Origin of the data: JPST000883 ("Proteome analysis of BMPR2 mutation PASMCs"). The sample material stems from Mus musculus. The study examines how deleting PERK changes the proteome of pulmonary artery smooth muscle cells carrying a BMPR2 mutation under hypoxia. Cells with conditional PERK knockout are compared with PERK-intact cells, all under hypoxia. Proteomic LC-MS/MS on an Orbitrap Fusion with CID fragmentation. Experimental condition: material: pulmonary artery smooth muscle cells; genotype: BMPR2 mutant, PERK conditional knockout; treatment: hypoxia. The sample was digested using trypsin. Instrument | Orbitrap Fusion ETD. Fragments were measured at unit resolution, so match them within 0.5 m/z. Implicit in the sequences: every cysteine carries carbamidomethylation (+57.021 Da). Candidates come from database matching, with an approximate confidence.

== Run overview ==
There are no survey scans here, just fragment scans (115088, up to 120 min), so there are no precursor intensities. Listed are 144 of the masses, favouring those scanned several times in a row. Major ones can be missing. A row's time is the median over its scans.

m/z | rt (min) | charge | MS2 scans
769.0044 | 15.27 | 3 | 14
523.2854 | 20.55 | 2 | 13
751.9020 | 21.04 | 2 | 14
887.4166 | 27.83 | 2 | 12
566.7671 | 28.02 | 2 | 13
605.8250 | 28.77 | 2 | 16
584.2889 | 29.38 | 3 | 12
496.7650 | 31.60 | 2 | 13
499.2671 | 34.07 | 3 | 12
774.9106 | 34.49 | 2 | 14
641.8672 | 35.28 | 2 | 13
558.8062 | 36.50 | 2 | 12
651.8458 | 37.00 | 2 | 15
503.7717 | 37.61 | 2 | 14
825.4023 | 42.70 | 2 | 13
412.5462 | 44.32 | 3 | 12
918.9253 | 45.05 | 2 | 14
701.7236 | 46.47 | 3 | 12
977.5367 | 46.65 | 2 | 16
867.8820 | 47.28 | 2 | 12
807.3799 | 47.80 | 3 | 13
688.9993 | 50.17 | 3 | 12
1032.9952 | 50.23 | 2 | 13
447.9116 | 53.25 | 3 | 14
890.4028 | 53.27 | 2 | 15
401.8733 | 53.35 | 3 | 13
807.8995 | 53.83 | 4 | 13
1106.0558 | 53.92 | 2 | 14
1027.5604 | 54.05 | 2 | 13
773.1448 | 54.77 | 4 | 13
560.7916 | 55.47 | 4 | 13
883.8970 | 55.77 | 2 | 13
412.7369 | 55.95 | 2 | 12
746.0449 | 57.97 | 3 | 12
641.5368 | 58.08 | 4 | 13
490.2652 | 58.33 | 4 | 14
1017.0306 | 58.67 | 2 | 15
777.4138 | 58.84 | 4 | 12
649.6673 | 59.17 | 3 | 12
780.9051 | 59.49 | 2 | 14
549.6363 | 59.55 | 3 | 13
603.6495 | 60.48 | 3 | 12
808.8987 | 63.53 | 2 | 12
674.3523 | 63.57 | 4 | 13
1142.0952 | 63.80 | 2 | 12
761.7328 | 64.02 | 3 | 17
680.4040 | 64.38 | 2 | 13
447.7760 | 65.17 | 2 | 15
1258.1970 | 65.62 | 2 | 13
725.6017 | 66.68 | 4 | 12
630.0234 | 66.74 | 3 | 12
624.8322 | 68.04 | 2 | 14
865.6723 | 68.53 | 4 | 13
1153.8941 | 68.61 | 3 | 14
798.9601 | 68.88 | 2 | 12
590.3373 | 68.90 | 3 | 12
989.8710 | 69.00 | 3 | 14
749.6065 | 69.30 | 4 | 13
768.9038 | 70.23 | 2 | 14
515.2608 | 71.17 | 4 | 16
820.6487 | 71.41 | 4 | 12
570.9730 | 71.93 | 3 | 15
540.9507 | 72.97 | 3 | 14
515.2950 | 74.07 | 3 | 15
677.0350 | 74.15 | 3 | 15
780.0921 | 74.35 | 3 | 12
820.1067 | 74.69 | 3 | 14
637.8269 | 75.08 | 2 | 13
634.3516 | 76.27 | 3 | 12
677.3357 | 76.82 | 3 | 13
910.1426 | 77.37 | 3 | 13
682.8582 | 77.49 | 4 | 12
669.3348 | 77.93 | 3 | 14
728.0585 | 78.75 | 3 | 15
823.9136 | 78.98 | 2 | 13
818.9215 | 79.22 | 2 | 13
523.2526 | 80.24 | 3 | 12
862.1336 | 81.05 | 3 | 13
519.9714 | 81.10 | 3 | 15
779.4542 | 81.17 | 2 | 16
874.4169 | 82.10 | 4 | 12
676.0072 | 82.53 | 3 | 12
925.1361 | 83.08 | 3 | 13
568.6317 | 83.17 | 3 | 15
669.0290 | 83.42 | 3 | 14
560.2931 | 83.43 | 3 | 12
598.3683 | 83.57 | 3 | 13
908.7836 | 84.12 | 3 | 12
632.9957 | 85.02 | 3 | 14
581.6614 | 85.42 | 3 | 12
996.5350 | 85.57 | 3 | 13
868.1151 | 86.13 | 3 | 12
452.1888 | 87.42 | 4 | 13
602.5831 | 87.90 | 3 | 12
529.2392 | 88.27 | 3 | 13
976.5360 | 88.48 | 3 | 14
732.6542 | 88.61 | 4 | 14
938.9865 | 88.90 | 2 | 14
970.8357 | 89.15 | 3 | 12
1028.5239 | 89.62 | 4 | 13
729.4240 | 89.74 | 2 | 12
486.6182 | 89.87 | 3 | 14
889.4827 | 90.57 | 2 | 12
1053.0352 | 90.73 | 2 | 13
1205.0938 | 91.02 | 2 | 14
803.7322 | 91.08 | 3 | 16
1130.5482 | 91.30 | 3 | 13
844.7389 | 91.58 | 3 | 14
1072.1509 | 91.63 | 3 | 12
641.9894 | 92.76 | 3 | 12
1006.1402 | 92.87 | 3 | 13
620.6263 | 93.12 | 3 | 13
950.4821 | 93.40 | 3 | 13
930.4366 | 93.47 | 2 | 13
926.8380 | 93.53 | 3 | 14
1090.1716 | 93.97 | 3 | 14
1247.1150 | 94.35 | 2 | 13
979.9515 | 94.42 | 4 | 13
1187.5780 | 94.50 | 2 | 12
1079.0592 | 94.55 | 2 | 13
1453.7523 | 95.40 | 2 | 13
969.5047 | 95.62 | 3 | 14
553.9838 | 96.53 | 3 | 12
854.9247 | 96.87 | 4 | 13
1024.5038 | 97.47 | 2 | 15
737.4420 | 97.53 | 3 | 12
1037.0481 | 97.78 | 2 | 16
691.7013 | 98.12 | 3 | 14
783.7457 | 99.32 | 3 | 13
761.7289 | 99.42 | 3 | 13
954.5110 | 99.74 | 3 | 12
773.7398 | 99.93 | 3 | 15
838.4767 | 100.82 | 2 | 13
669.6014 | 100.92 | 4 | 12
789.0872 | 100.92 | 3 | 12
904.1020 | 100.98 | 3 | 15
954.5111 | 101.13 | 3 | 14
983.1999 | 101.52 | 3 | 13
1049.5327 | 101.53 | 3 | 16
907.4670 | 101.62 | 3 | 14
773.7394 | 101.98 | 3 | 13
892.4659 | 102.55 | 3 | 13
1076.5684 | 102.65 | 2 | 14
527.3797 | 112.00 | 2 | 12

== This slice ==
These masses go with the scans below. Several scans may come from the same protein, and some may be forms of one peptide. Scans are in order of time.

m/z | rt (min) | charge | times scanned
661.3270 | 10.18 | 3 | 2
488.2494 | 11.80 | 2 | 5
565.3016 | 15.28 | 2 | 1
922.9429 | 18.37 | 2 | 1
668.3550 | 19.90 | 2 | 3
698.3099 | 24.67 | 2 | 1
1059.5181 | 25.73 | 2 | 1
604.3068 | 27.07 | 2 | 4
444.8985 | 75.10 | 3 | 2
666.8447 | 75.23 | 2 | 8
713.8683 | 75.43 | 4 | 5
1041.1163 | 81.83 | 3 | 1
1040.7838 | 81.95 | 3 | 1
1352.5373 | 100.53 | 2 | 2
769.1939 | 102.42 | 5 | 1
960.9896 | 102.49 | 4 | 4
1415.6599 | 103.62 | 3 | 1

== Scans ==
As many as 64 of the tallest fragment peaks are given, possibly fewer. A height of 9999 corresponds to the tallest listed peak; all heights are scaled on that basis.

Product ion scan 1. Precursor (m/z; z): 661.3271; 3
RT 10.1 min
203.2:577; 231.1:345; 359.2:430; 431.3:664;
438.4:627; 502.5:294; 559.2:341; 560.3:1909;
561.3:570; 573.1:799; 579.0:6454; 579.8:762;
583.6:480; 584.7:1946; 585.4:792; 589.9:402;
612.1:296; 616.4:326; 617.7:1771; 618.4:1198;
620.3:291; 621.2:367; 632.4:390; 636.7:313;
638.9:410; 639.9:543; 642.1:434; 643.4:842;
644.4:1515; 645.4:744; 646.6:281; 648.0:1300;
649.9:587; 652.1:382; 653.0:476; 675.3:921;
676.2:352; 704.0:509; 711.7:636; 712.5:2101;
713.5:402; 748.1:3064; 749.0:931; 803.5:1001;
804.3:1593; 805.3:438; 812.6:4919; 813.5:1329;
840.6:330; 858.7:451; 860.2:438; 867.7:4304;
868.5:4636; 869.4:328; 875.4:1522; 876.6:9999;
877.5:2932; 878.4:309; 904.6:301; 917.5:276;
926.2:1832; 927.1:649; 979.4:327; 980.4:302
Peak assignments:
359.2,y3 +PSR
675.3,y7
875.4,y9 +LS
632.4,y13(2+)
812.6,b18(2+)
803.5,b18-H2O(2+)
676.2,y7+i
Best match: M(ox)GTPGTSAGALFLSSASAPSR
Posterior probability: 45%
Not ruled out: other, probability 55%

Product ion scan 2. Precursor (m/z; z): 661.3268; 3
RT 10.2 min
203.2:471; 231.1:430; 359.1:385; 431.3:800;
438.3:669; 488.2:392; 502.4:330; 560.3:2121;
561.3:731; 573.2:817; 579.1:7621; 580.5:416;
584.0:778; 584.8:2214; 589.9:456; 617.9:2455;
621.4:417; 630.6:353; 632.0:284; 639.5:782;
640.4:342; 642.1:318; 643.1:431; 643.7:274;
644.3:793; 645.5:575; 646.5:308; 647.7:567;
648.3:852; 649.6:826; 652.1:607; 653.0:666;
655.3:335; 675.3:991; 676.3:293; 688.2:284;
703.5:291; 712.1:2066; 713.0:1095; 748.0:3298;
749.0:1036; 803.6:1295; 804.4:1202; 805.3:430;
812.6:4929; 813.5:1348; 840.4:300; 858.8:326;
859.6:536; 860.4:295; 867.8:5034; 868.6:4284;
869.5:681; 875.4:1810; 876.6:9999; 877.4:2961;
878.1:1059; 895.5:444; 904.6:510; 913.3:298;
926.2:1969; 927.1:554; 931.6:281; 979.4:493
Peak assignments:
359.1,y3 +PSR
675.3,y7
875.4,y9 +LS
648.3,b7
812.6,b18(2+)
904.6,b20(2+) +PS
803.6,b18-H2O(2+)
676.3,y7+i
Best match: M(ox)GTPGTSAGALFLSSASAPSR
Posterior probability: 85%
Not ruled out: other, probability 15%

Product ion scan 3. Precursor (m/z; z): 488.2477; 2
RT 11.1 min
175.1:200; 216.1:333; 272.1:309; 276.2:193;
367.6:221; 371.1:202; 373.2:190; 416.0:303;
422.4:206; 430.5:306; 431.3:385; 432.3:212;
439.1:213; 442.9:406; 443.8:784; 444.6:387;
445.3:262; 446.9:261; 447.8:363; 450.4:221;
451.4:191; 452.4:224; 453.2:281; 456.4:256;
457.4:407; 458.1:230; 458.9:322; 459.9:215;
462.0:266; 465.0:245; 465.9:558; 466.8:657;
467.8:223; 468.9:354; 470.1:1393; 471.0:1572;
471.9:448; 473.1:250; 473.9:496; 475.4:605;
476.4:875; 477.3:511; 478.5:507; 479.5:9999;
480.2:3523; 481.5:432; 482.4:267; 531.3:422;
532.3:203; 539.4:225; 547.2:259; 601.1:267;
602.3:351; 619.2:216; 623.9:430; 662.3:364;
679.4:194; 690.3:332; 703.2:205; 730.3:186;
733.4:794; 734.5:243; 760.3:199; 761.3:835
Peak assignments:
175.1,y1 +R
373.2,b3 +QDE
602.3,b5 +TK
730.3,b6 +Q
216.1,a2
479.5,precursor-H2O(2+)
480.2,precursor-NH3(2+)
Best match: QDETKQAR
Posterior probability: 55%
Not ruled out: other, probability 45%

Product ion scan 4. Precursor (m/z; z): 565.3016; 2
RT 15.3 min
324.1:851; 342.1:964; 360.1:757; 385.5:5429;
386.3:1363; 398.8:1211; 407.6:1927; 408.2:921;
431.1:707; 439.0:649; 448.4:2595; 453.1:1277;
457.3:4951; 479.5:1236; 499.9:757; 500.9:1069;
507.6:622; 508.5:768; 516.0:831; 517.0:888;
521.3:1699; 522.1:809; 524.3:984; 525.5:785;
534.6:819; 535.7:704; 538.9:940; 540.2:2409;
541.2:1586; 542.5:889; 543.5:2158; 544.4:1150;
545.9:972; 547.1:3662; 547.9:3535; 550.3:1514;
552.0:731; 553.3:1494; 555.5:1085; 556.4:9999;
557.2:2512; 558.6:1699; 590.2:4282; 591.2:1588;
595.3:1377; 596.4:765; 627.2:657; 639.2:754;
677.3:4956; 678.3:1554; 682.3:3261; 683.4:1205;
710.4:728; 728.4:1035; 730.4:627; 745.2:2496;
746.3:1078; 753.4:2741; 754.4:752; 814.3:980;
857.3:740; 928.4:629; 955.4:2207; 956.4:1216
Peak assignments:
500.9,y9(2+)
360.1,b3 +(ac)-STE
431.1,b4 +A
745.2,b7 +SAR
955.4,b9 +PL
524.3,y4-NH3
595.3,y5-NH3
753.4,y7-NH3
342.1,b3-H2O
385.5,y3 or y7(2+)
556.4,precursor-H2O(2+)
746.3,b7+i
754.4,y7-NH3+i
956.4,b9+i
Best match: (ac)-STEASARPLR
Posterior probability: 85%
Not ruled out: other, probability 15%

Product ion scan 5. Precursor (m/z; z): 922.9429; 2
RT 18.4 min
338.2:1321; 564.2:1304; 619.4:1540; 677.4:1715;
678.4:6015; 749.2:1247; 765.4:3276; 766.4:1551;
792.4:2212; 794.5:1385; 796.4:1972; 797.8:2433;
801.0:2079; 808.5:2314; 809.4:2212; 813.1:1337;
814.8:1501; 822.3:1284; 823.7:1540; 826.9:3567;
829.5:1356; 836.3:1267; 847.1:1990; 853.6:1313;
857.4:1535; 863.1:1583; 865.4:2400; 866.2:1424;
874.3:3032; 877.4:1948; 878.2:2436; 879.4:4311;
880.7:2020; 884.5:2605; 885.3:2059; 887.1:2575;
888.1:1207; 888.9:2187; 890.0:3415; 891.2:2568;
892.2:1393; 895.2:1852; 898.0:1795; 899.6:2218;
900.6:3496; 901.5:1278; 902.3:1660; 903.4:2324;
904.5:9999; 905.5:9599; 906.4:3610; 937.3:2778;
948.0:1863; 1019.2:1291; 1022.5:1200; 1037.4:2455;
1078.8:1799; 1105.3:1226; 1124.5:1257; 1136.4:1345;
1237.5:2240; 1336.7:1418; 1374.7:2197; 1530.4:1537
Peak assignments:
338.2,y2 +YR
1037.4,y9
1136.4,y10 +V
1237.5,y11 +T
619.4,y11(2+)
823.7,y15(2+)
808.5,b8
937.3,b9 +E
564.2,y5-NH3
1374.7,y12 or b14-H2O
Best match: KADGVHTVEPTEAGDYR
Posterior probability: 99%

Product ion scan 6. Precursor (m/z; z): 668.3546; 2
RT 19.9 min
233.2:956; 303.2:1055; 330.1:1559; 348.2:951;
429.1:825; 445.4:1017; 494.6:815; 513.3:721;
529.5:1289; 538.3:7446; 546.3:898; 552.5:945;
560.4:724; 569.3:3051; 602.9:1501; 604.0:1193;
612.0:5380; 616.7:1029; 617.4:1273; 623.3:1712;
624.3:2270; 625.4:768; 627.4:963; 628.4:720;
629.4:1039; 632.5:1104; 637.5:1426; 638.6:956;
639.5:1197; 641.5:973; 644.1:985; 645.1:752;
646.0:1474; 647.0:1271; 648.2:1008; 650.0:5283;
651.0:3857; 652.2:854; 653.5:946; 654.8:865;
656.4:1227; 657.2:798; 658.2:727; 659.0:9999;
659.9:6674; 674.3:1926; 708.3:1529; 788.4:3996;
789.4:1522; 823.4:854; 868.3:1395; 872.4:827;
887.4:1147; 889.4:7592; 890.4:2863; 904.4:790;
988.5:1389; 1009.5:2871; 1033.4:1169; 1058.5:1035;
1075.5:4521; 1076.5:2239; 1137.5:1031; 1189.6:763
Peak assignments:
303.2,y2 +RK
560.4,y4 +QE
617.4,y5 +G
674.3,y6 +G
788.4,y7 +N
889.4,y8 +T
445.4,y8(2+)
988.5,y9 +V
1075.5,y10 +S
538.3,y10(2+)
612.0,y11(2+) +F
348.2,b3 +IFS
904.4,b9
1033.4,b10 +E
1189.6,b11 +R
656.4,y6-H2O
872.4,y8-NH3
1058.5,y10-NH3
330.1,b3-H2O
887.4,b9-NH3
233.2,a2
659.0,precursor-H2O(2+)
789.4,y7+i
890.4,y8+i
1076.5,y10+i
Best match: IFSVTNGGQERK
Posterior probability: 99%

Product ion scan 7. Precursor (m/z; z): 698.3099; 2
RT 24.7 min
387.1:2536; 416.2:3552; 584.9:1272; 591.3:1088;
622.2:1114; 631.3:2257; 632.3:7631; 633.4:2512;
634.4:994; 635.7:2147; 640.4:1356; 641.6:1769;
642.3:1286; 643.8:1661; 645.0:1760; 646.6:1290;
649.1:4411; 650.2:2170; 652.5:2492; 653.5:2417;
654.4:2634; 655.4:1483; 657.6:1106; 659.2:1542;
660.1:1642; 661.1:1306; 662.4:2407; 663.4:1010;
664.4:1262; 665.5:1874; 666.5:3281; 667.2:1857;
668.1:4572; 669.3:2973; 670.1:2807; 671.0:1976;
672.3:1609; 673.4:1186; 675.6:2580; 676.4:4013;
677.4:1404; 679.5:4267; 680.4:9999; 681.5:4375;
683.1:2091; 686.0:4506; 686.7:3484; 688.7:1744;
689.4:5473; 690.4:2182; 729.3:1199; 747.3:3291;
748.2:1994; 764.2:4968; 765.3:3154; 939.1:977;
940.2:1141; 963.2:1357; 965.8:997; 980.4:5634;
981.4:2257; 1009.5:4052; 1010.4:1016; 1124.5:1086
Peak assignments:
416.2,y3 +QLR
632.3,y5 +TD
747.3,y6 +D
1009.5,y8 +FD
1124.5,y9 +D
387.1,b3 +RDD
649.1,b5 +FD
764.2,b6 +D
980.4,b8 +TD
729.3,y6-H2O
689.4,precursor-H2O(2+)
633.4,y5+i
650.2,b5+i
748.2,y6+i
765.3,b6+i
981.4,b8+i
1010.4,y8+i
Best match: RDDFDDTDQLR
Posterior probability: 98%

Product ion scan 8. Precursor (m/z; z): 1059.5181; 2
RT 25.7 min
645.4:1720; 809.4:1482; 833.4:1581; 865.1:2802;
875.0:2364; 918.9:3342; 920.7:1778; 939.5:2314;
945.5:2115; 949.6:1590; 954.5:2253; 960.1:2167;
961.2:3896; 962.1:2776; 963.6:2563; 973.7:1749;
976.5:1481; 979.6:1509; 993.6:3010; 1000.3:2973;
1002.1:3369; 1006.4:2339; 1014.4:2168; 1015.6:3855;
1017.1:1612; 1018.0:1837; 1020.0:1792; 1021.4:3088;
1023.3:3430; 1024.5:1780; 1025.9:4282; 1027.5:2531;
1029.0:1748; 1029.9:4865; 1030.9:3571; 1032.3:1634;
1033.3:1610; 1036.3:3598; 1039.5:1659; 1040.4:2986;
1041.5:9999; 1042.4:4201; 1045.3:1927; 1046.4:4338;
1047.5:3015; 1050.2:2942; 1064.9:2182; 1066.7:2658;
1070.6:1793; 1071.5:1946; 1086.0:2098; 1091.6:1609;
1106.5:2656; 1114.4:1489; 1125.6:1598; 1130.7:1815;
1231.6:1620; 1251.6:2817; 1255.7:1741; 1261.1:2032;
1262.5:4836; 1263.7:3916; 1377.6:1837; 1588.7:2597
Peak assignments:
645.4,y5
1125.6,y9
1262.5,y10 +H
1377.6,y11 +D
875.0,y14(2+) +LEE
960.1,y16(2+) +AV
1588.7,b14
Best match: AQAVLEEDHYGMEDVKKR
Posterior probability: 90%

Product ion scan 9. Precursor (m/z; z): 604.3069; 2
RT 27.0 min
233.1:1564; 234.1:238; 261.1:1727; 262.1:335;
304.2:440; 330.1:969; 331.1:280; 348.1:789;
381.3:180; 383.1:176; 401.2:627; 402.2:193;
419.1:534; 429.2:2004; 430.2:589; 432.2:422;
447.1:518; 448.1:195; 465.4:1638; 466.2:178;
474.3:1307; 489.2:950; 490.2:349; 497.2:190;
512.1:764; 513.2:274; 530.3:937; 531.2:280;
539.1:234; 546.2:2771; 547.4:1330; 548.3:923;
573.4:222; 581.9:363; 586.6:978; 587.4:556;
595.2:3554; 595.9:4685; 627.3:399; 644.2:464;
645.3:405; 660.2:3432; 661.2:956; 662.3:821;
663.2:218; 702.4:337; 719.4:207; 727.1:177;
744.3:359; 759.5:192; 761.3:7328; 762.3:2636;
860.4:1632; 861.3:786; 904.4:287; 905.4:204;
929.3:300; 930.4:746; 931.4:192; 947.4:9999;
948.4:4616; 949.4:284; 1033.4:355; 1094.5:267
Against scan 6, the neutral mass is about 128.10 Da lighter. Recurring here: that scan's b3, b9 and b10. Moved by the same mass: that scan's y4 to 432.2 (y3 here), y5 to 489.2 (y4 here), y6 to 546.2 (y5 here), y7 to 660.2 (y6 here), y8 to 761.3 (y7 here).
Peak assignments:
304.2,y2 +ER
432.2,y3 +Q
489.2,y4 +G
546.2,y5 +G
660.2,y6 +N
761.3,y7 +T
860.4,y8 +V
947.4,y9 +S
474.3,y9(2+)
1094.5,y10 +F
261.1,b2 +IF
348.1,b3 +S
447.1,b4 +V
719.4,b7 +TNG
904.4,b9 +GQ
1033.4,b10 +E
744.3,y7-NH3
929.3,y9-H2O
930.4,y9-NH3
465.4,y9-H2O(2+)
330.1,b3-H2O
429.2,b4-H2O
530.3,b5-H2O
644.2,b6-H2O
702.4,b7-NH3
233.1,a2
595.2,precursor-H2O(2+)
430.2,b4-H2O+i
448.1,b4+i
490.2,y4+i
531.2,b5-H2O+i
661.2,y6+i
762.3,y7+i
861.3,y8+i
905.4,b9+i
931.4,y9-NH3+i
948.4,y9+i
Best match: IFSVTNGGQER
Posterior probability: 99%

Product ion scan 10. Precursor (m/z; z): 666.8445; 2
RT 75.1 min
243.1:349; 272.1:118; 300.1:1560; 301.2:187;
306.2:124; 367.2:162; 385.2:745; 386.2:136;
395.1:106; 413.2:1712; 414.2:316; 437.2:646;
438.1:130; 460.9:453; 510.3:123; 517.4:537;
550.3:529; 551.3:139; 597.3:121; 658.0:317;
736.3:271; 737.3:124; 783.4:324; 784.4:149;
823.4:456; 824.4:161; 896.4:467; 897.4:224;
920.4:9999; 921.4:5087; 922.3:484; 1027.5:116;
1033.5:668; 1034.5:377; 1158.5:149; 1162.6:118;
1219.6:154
Peak assignments:
306.2,y2 +MR
437.2,y3 +M
550.3,y4 +I
736.3,y5 +W
823.4,y6 +S
920.4,y7 +P
460.9,y7(2+)
1033.5,y8 +L
517.4,y8(2+)
300.1,b3 +LGE
413.2,b4 +L
510.3,b5 +P
597.3,b6 +S
783.4,b7 +W
896.4,b8 +I
1027.5,b9 +M
272.1,a3
385.2,a4
658.0,precursor-H2O(2+)
414.2,b4+i
438.1,y3+i
551.3,y4+i
737.3,y5+i
784.4,b7+i
824.4,y6+i
897.4,b8+i
921.4,y7+i
1034.5,y8+i
Best match: LGELPSWIMMR
Posterior probability: 99%

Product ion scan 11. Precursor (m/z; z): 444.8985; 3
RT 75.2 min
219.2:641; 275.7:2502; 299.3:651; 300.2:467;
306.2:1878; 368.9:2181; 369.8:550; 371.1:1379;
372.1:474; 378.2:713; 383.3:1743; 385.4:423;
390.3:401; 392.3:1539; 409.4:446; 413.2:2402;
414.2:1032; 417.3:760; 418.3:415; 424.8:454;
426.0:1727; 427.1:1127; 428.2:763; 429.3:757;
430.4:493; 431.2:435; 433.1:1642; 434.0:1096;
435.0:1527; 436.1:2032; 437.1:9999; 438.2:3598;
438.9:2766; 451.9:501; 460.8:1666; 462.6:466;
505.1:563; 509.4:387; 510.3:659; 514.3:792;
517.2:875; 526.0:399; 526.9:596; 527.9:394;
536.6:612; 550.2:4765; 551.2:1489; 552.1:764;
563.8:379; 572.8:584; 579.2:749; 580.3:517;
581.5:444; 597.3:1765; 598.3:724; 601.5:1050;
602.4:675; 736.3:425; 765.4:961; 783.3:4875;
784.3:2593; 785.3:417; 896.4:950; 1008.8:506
The same neutral mass as scan 10, at another charge and at about the same time. Shared peaks include that scan's b7, b8, y2, y3, y4, y5, y7(2+) and y8(2+).
Peak assignments:
306.2,y2 +MR
437.1,y3 +M
550.2,y4 +I
275.7,y4(2+)
736.3,y5 +W
368.9,y5(2+)
460.8,y7(2+) +PS
517.2,y8(2+) +L
413.2,b4
510.3,b5 +P
597.3,b6 +S
299.3,b6(2+)
783.3,b7 +W
392.3,b7(2+)
896.4,b8 +I
514.3,b9(2+) +M
579.2,b6-H2O
765.4,b7-H2O
383.3,b7-H2O(2+)
438.2,y3+i
551.2,y4+i
598.3,b6+i
784.3,b7+i
Best match: LGELPSWIMMR
Posterior probability: 99%

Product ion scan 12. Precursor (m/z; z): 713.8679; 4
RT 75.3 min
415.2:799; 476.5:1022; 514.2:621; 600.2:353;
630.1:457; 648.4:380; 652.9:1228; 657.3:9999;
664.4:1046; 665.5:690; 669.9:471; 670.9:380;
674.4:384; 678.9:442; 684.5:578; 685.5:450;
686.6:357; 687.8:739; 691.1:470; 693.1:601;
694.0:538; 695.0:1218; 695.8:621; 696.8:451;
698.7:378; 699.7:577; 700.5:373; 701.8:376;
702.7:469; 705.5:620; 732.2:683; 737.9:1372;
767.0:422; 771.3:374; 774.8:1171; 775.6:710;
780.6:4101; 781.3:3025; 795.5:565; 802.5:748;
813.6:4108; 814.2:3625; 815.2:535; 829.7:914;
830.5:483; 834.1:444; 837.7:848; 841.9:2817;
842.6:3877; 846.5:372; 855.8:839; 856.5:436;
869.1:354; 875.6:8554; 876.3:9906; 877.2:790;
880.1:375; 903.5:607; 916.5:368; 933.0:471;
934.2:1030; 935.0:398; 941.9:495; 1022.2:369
Peak assignments:
802.5,y6
903.5,y7 +T
476.5,y12(3+)
695.0,y18(3+)
737.9,y19(3+) +E
780.6,y20(3+) +Q
813.6,y21(3+) +V
875.6,y22(3+) +W
415.2,b3 +DIW
514.2,b4 +V
771.3,b6 +QE
664.4,b11(2+)
Best match: DIWVQEPESKDVPALEITHTFLER
Posterior probability: 90%

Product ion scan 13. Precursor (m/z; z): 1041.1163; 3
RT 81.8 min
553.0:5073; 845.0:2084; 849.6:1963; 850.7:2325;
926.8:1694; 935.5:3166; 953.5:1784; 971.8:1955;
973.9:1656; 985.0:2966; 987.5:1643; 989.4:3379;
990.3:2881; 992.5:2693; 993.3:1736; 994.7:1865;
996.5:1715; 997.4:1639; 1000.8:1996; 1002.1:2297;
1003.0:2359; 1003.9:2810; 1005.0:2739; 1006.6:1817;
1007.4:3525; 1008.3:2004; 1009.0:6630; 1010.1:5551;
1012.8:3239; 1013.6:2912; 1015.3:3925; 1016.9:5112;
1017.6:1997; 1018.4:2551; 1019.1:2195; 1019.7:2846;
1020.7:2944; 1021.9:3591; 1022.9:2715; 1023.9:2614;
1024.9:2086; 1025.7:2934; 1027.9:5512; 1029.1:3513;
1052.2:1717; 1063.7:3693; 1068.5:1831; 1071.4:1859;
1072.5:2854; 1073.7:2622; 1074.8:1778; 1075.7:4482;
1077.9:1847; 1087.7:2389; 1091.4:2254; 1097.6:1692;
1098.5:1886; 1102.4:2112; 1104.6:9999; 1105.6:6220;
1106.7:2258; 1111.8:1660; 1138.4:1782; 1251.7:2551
Peak assignments:
1007.4,y9
1104.6,y10 +P
553.0,y10(2+)
1251.7,y11 +F
1012.8,y18(2+)
935.5,b15(2+)
1009.0,b16(2+) +F
1008.3,y9+i
1105.6,y10+i
Best match: NWCEEQYSGGCYTAYFPPGIMTLYGR selected as M+1
Posterior probability: 60%
Not ruled out: other, probability 40%

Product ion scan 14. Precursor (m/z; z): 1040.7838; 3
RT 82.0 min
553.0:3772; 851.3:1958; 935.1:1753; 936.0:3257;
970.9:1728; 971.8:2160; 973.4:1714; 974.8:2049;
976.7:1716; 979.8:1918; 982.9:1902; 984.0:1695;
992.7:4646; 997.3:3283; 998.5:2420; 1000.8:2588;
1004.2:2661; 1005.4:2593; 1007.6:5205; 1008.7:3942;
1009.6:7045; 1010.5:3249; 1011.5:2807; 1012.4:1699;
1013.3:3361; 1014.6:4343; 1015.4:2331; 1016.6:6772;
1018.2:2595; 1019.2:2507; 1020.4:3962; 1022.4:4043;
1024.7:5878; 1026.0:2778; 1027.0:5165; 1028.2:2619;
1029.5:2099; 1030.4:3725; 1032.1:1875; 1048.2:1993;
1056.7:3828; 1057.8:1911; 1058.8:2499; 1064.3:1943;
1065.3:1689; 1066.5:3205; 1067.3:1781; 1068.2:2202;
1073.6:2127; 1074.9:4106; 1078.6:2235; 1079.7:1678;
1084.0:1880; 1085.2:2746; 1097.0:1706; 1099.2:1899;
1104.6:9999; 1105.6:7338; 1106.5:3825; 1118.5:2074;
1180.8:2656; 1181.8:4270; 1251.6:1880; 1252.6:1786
Peak assignments:
1007.6,y9
1104.6,y10 +P
553.0,y10(2+)
1251.6,y11 +F
1008.7,y9+i
1105.6,y10+i
1252.6,y11+i
Best match: NWCEEQYSGGCYTAYFPPGIMTLYGR
Posterior probability: 60%
Not ruled out: other, probability 40%

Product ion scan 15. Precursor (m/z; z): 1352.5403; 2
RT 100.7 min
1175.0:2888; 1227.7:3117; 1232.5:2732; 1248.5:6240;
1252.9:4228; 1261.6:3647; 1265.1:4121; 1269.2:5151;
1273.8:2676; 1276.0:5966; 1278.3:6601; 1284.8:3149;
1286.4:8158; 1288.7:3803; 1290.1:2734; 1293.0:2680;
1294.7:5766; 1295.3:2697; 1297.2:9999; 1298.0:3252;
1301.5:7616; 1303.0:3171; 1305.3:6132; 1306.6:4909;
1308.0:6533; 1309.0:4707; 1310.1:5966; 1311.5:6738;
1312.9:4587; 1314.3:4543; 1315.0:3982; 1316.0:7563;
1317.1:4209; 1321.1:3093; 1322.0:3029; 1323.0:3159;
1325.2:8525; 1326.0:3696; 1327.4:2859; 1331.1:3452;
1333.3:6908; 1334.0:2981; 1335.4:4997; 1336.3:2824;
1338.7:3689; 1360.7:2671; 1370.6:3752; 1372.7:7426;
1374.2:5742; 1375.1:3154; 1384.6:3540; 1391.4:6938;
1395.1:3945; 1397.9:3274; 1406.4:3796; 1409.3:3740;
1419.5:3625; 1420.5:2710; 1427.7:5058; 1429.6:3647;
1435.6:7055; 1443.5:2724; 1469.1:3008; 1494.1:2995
Peak assignments: no assignments
Best match: no reliable match

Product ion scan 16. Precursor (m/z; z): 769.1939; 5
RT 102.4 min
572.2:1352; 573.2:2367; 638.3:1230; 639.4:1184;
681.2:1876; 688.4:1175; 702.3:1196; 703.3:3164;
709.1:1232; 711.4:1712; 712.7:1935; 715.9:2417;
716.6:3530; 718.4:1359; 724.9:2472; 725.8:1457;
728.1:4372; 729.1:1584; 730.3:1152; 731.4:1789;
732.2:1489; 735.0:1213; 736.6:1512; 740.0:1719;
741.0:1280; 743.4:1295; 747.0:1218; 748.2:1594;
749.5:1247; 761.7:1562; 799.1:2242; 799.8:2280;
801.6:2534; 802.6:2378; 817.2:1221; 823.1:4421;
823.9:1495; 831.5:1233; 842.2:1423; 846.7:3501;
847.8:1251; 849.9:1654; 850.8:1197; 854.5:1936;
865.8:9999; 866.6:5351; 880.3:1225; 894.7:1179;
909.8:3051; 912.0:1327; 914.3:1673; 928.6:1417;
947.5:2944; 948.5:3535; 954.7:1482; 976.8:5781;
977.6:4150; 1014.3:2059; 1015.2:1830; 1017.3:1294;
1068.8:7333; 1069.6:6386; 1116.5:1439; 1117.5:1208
Peak assignments: no assignments
Best match: VAATPGGRVGLLLFHRLCPAEQPGVSLCCGPAESHK
Posterior probability: 45%
Not ruled out: VVDNPIYLSDMGAALTGAESHELQDVLEETNILKR selected as M+1, probability 15%; other, probability 40%
The evidence is split between these peptides.

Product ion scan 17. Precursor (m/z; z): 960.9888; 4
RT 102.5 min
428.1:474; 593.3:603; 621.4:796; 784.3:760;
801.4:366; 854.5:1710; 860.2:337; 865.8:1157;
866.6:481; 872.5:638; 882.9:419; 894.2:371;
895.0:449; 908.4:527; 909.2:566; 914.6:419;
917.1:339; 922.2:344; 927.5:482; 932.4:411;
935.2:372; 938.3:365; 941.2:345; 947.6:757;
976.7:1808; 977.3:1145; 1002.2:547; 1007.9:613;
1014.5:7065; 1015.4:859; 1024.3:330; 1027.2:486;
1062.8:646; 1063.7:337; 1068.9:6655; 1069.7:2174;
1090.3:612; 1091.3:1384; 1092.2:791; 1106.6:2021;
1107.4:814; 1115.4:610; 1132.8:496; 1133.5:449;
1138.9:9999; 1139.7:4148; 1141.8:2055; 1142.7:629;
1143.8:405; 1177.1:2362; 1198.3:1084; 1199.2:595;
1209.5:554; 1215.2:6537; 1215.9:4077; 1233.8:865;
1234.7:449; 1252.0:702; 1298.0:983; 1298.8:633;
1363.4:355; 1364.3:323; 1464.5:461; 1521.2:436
Peak assignments:
1027.2,y17(2+)
1091.3,y19(2+) +GA
1141.8,y20(2+) +T
1198.3,y21(2+) +L
1233.8,y22(2+) +A
1298.0,y24(2+) +GA
865.8,y24(3+)
1363.4,y25(2+) +M
1464.5,y27(2+) +SD
976.7,y27(3+)
1014.5,y28(3+) +L
1068.9,y29(3+) +Y
1106.6,y30(3+) +I
1138.9,y31(3+) +P
1215.2,y33(3+) +DN
428.1,b4
801.4,b7 +PIY
914.6,b8 +L
895.0,b18(2+)
621.4,b6-NH3
Best match: VVDNPIYLSDMGAALTGAESHELQDVLEETNILKR
Posterior probability: 98%

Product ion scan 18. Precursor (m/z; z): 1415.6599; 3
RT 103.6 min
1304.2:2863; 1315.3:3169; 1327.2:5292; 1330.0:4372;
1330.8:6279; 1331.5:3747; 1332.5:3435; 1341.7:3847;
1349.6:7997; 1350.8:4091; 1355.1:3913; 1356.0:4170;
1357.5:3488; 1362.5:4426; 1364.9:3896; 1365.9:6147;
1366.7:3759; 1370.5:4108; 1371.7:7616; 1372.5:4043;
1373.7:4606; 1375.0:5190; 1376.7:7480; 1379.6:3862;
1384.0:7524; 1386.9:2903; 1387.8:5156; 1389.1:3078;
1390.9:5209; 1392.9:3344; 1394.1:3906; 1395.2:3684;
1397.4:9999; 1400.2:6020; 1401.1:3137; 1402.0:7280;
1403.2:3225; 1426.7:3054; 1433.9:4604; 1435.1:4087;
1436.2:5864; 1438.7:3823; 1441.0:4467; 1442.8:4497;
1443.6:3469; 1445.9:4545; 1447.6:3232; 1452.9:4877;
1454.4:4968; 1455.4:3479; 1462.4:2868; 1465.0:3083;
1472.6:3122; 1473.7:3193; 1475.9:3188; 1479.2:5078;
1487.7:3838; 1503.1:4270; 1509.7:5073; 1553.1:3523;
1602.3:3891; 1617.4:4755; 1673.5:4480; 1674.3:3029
Peak assignments:
1365.9,y26(2+)
1673.5,y31(2+)
Best match: DYCGCMIIEDEEAPISITLDDTKPDGSMPAIMGFILAR
Posterior probability: 60%
Not ruled out: other, probability 40%

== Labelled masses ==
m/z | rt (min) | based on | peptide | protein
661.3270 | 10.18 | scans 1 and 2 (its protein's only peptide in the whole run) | M(ox)GTPGTSAGALFLSSASAPSR | Ess2 (rests on one peptide)
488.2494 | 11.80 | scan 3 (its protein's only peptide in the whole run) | QDETKQAR (uncertain) | Traip, if the peptide is right (rests on one peptide)
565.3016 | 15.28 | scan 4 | (ac)-STEASARPLR | Dctn1
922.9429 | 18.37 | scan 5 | KADGVHTVEPTEAGDYR | Tmed1
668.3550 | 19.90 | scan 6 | IFSVTNGGQERK | Maoa
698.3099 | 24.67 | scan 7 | RDDFDDTDQLR | Ndfip1
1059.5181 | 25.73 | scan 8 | AQAVLEEDHYGMEDVKKR | Lonp1
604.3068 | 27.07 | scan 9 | IFSVTNGGQER | Maoa
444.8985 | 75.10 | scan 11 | LGELPSWIMMR | Atp5mf
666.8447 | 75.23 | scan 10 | LGELPSWIMMR | Atp5mf
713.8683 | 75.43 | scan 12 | DIWVQEPESKDVPALEITHTFLER | Maoa
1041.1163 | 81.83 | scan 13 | NWCEEQYSGGCYTAYFPPGIMTLYGR selected as M+1 (uncertain) | Maoa, if the peptide is right
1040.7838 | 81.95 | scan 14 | NWCEEQYSGGCYTAYFPPGIMTLYGR (uncertain) | Maoa, if the peptide is right
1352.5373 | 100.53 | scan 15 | no label | -
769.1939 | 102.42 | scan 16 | VAATPGGRVGLLLFHRLCPAEQPGVSLCCGPAESHK (only a guess) | -
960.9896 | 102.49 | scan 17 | VVDNPIYLSDMGAALTGAESHELQDVLEETNILKR | Lonp1
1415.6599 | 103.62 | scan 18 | DYCGCMIIEDEEAPISITLDDTKPDGSMPAIMGFILAR (uncertain) | Maoa, if the peptide is right

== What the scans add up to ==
- Scans 6, 9 and 12: 3 peptides of Amine oxidase [flavin-containing] A (Maoa, Q64133). These scans cover residues 207-218 and 470-493 of its 526 residues. Scans 13, 14 and 18 may belong here too.
- Scans 8 and 17: 2 peptides of Lon protease homolog, mitochondrial (Lonp1, Q8CGK3). These scans cover residues 313-347 and 472-489 of its 949 residues.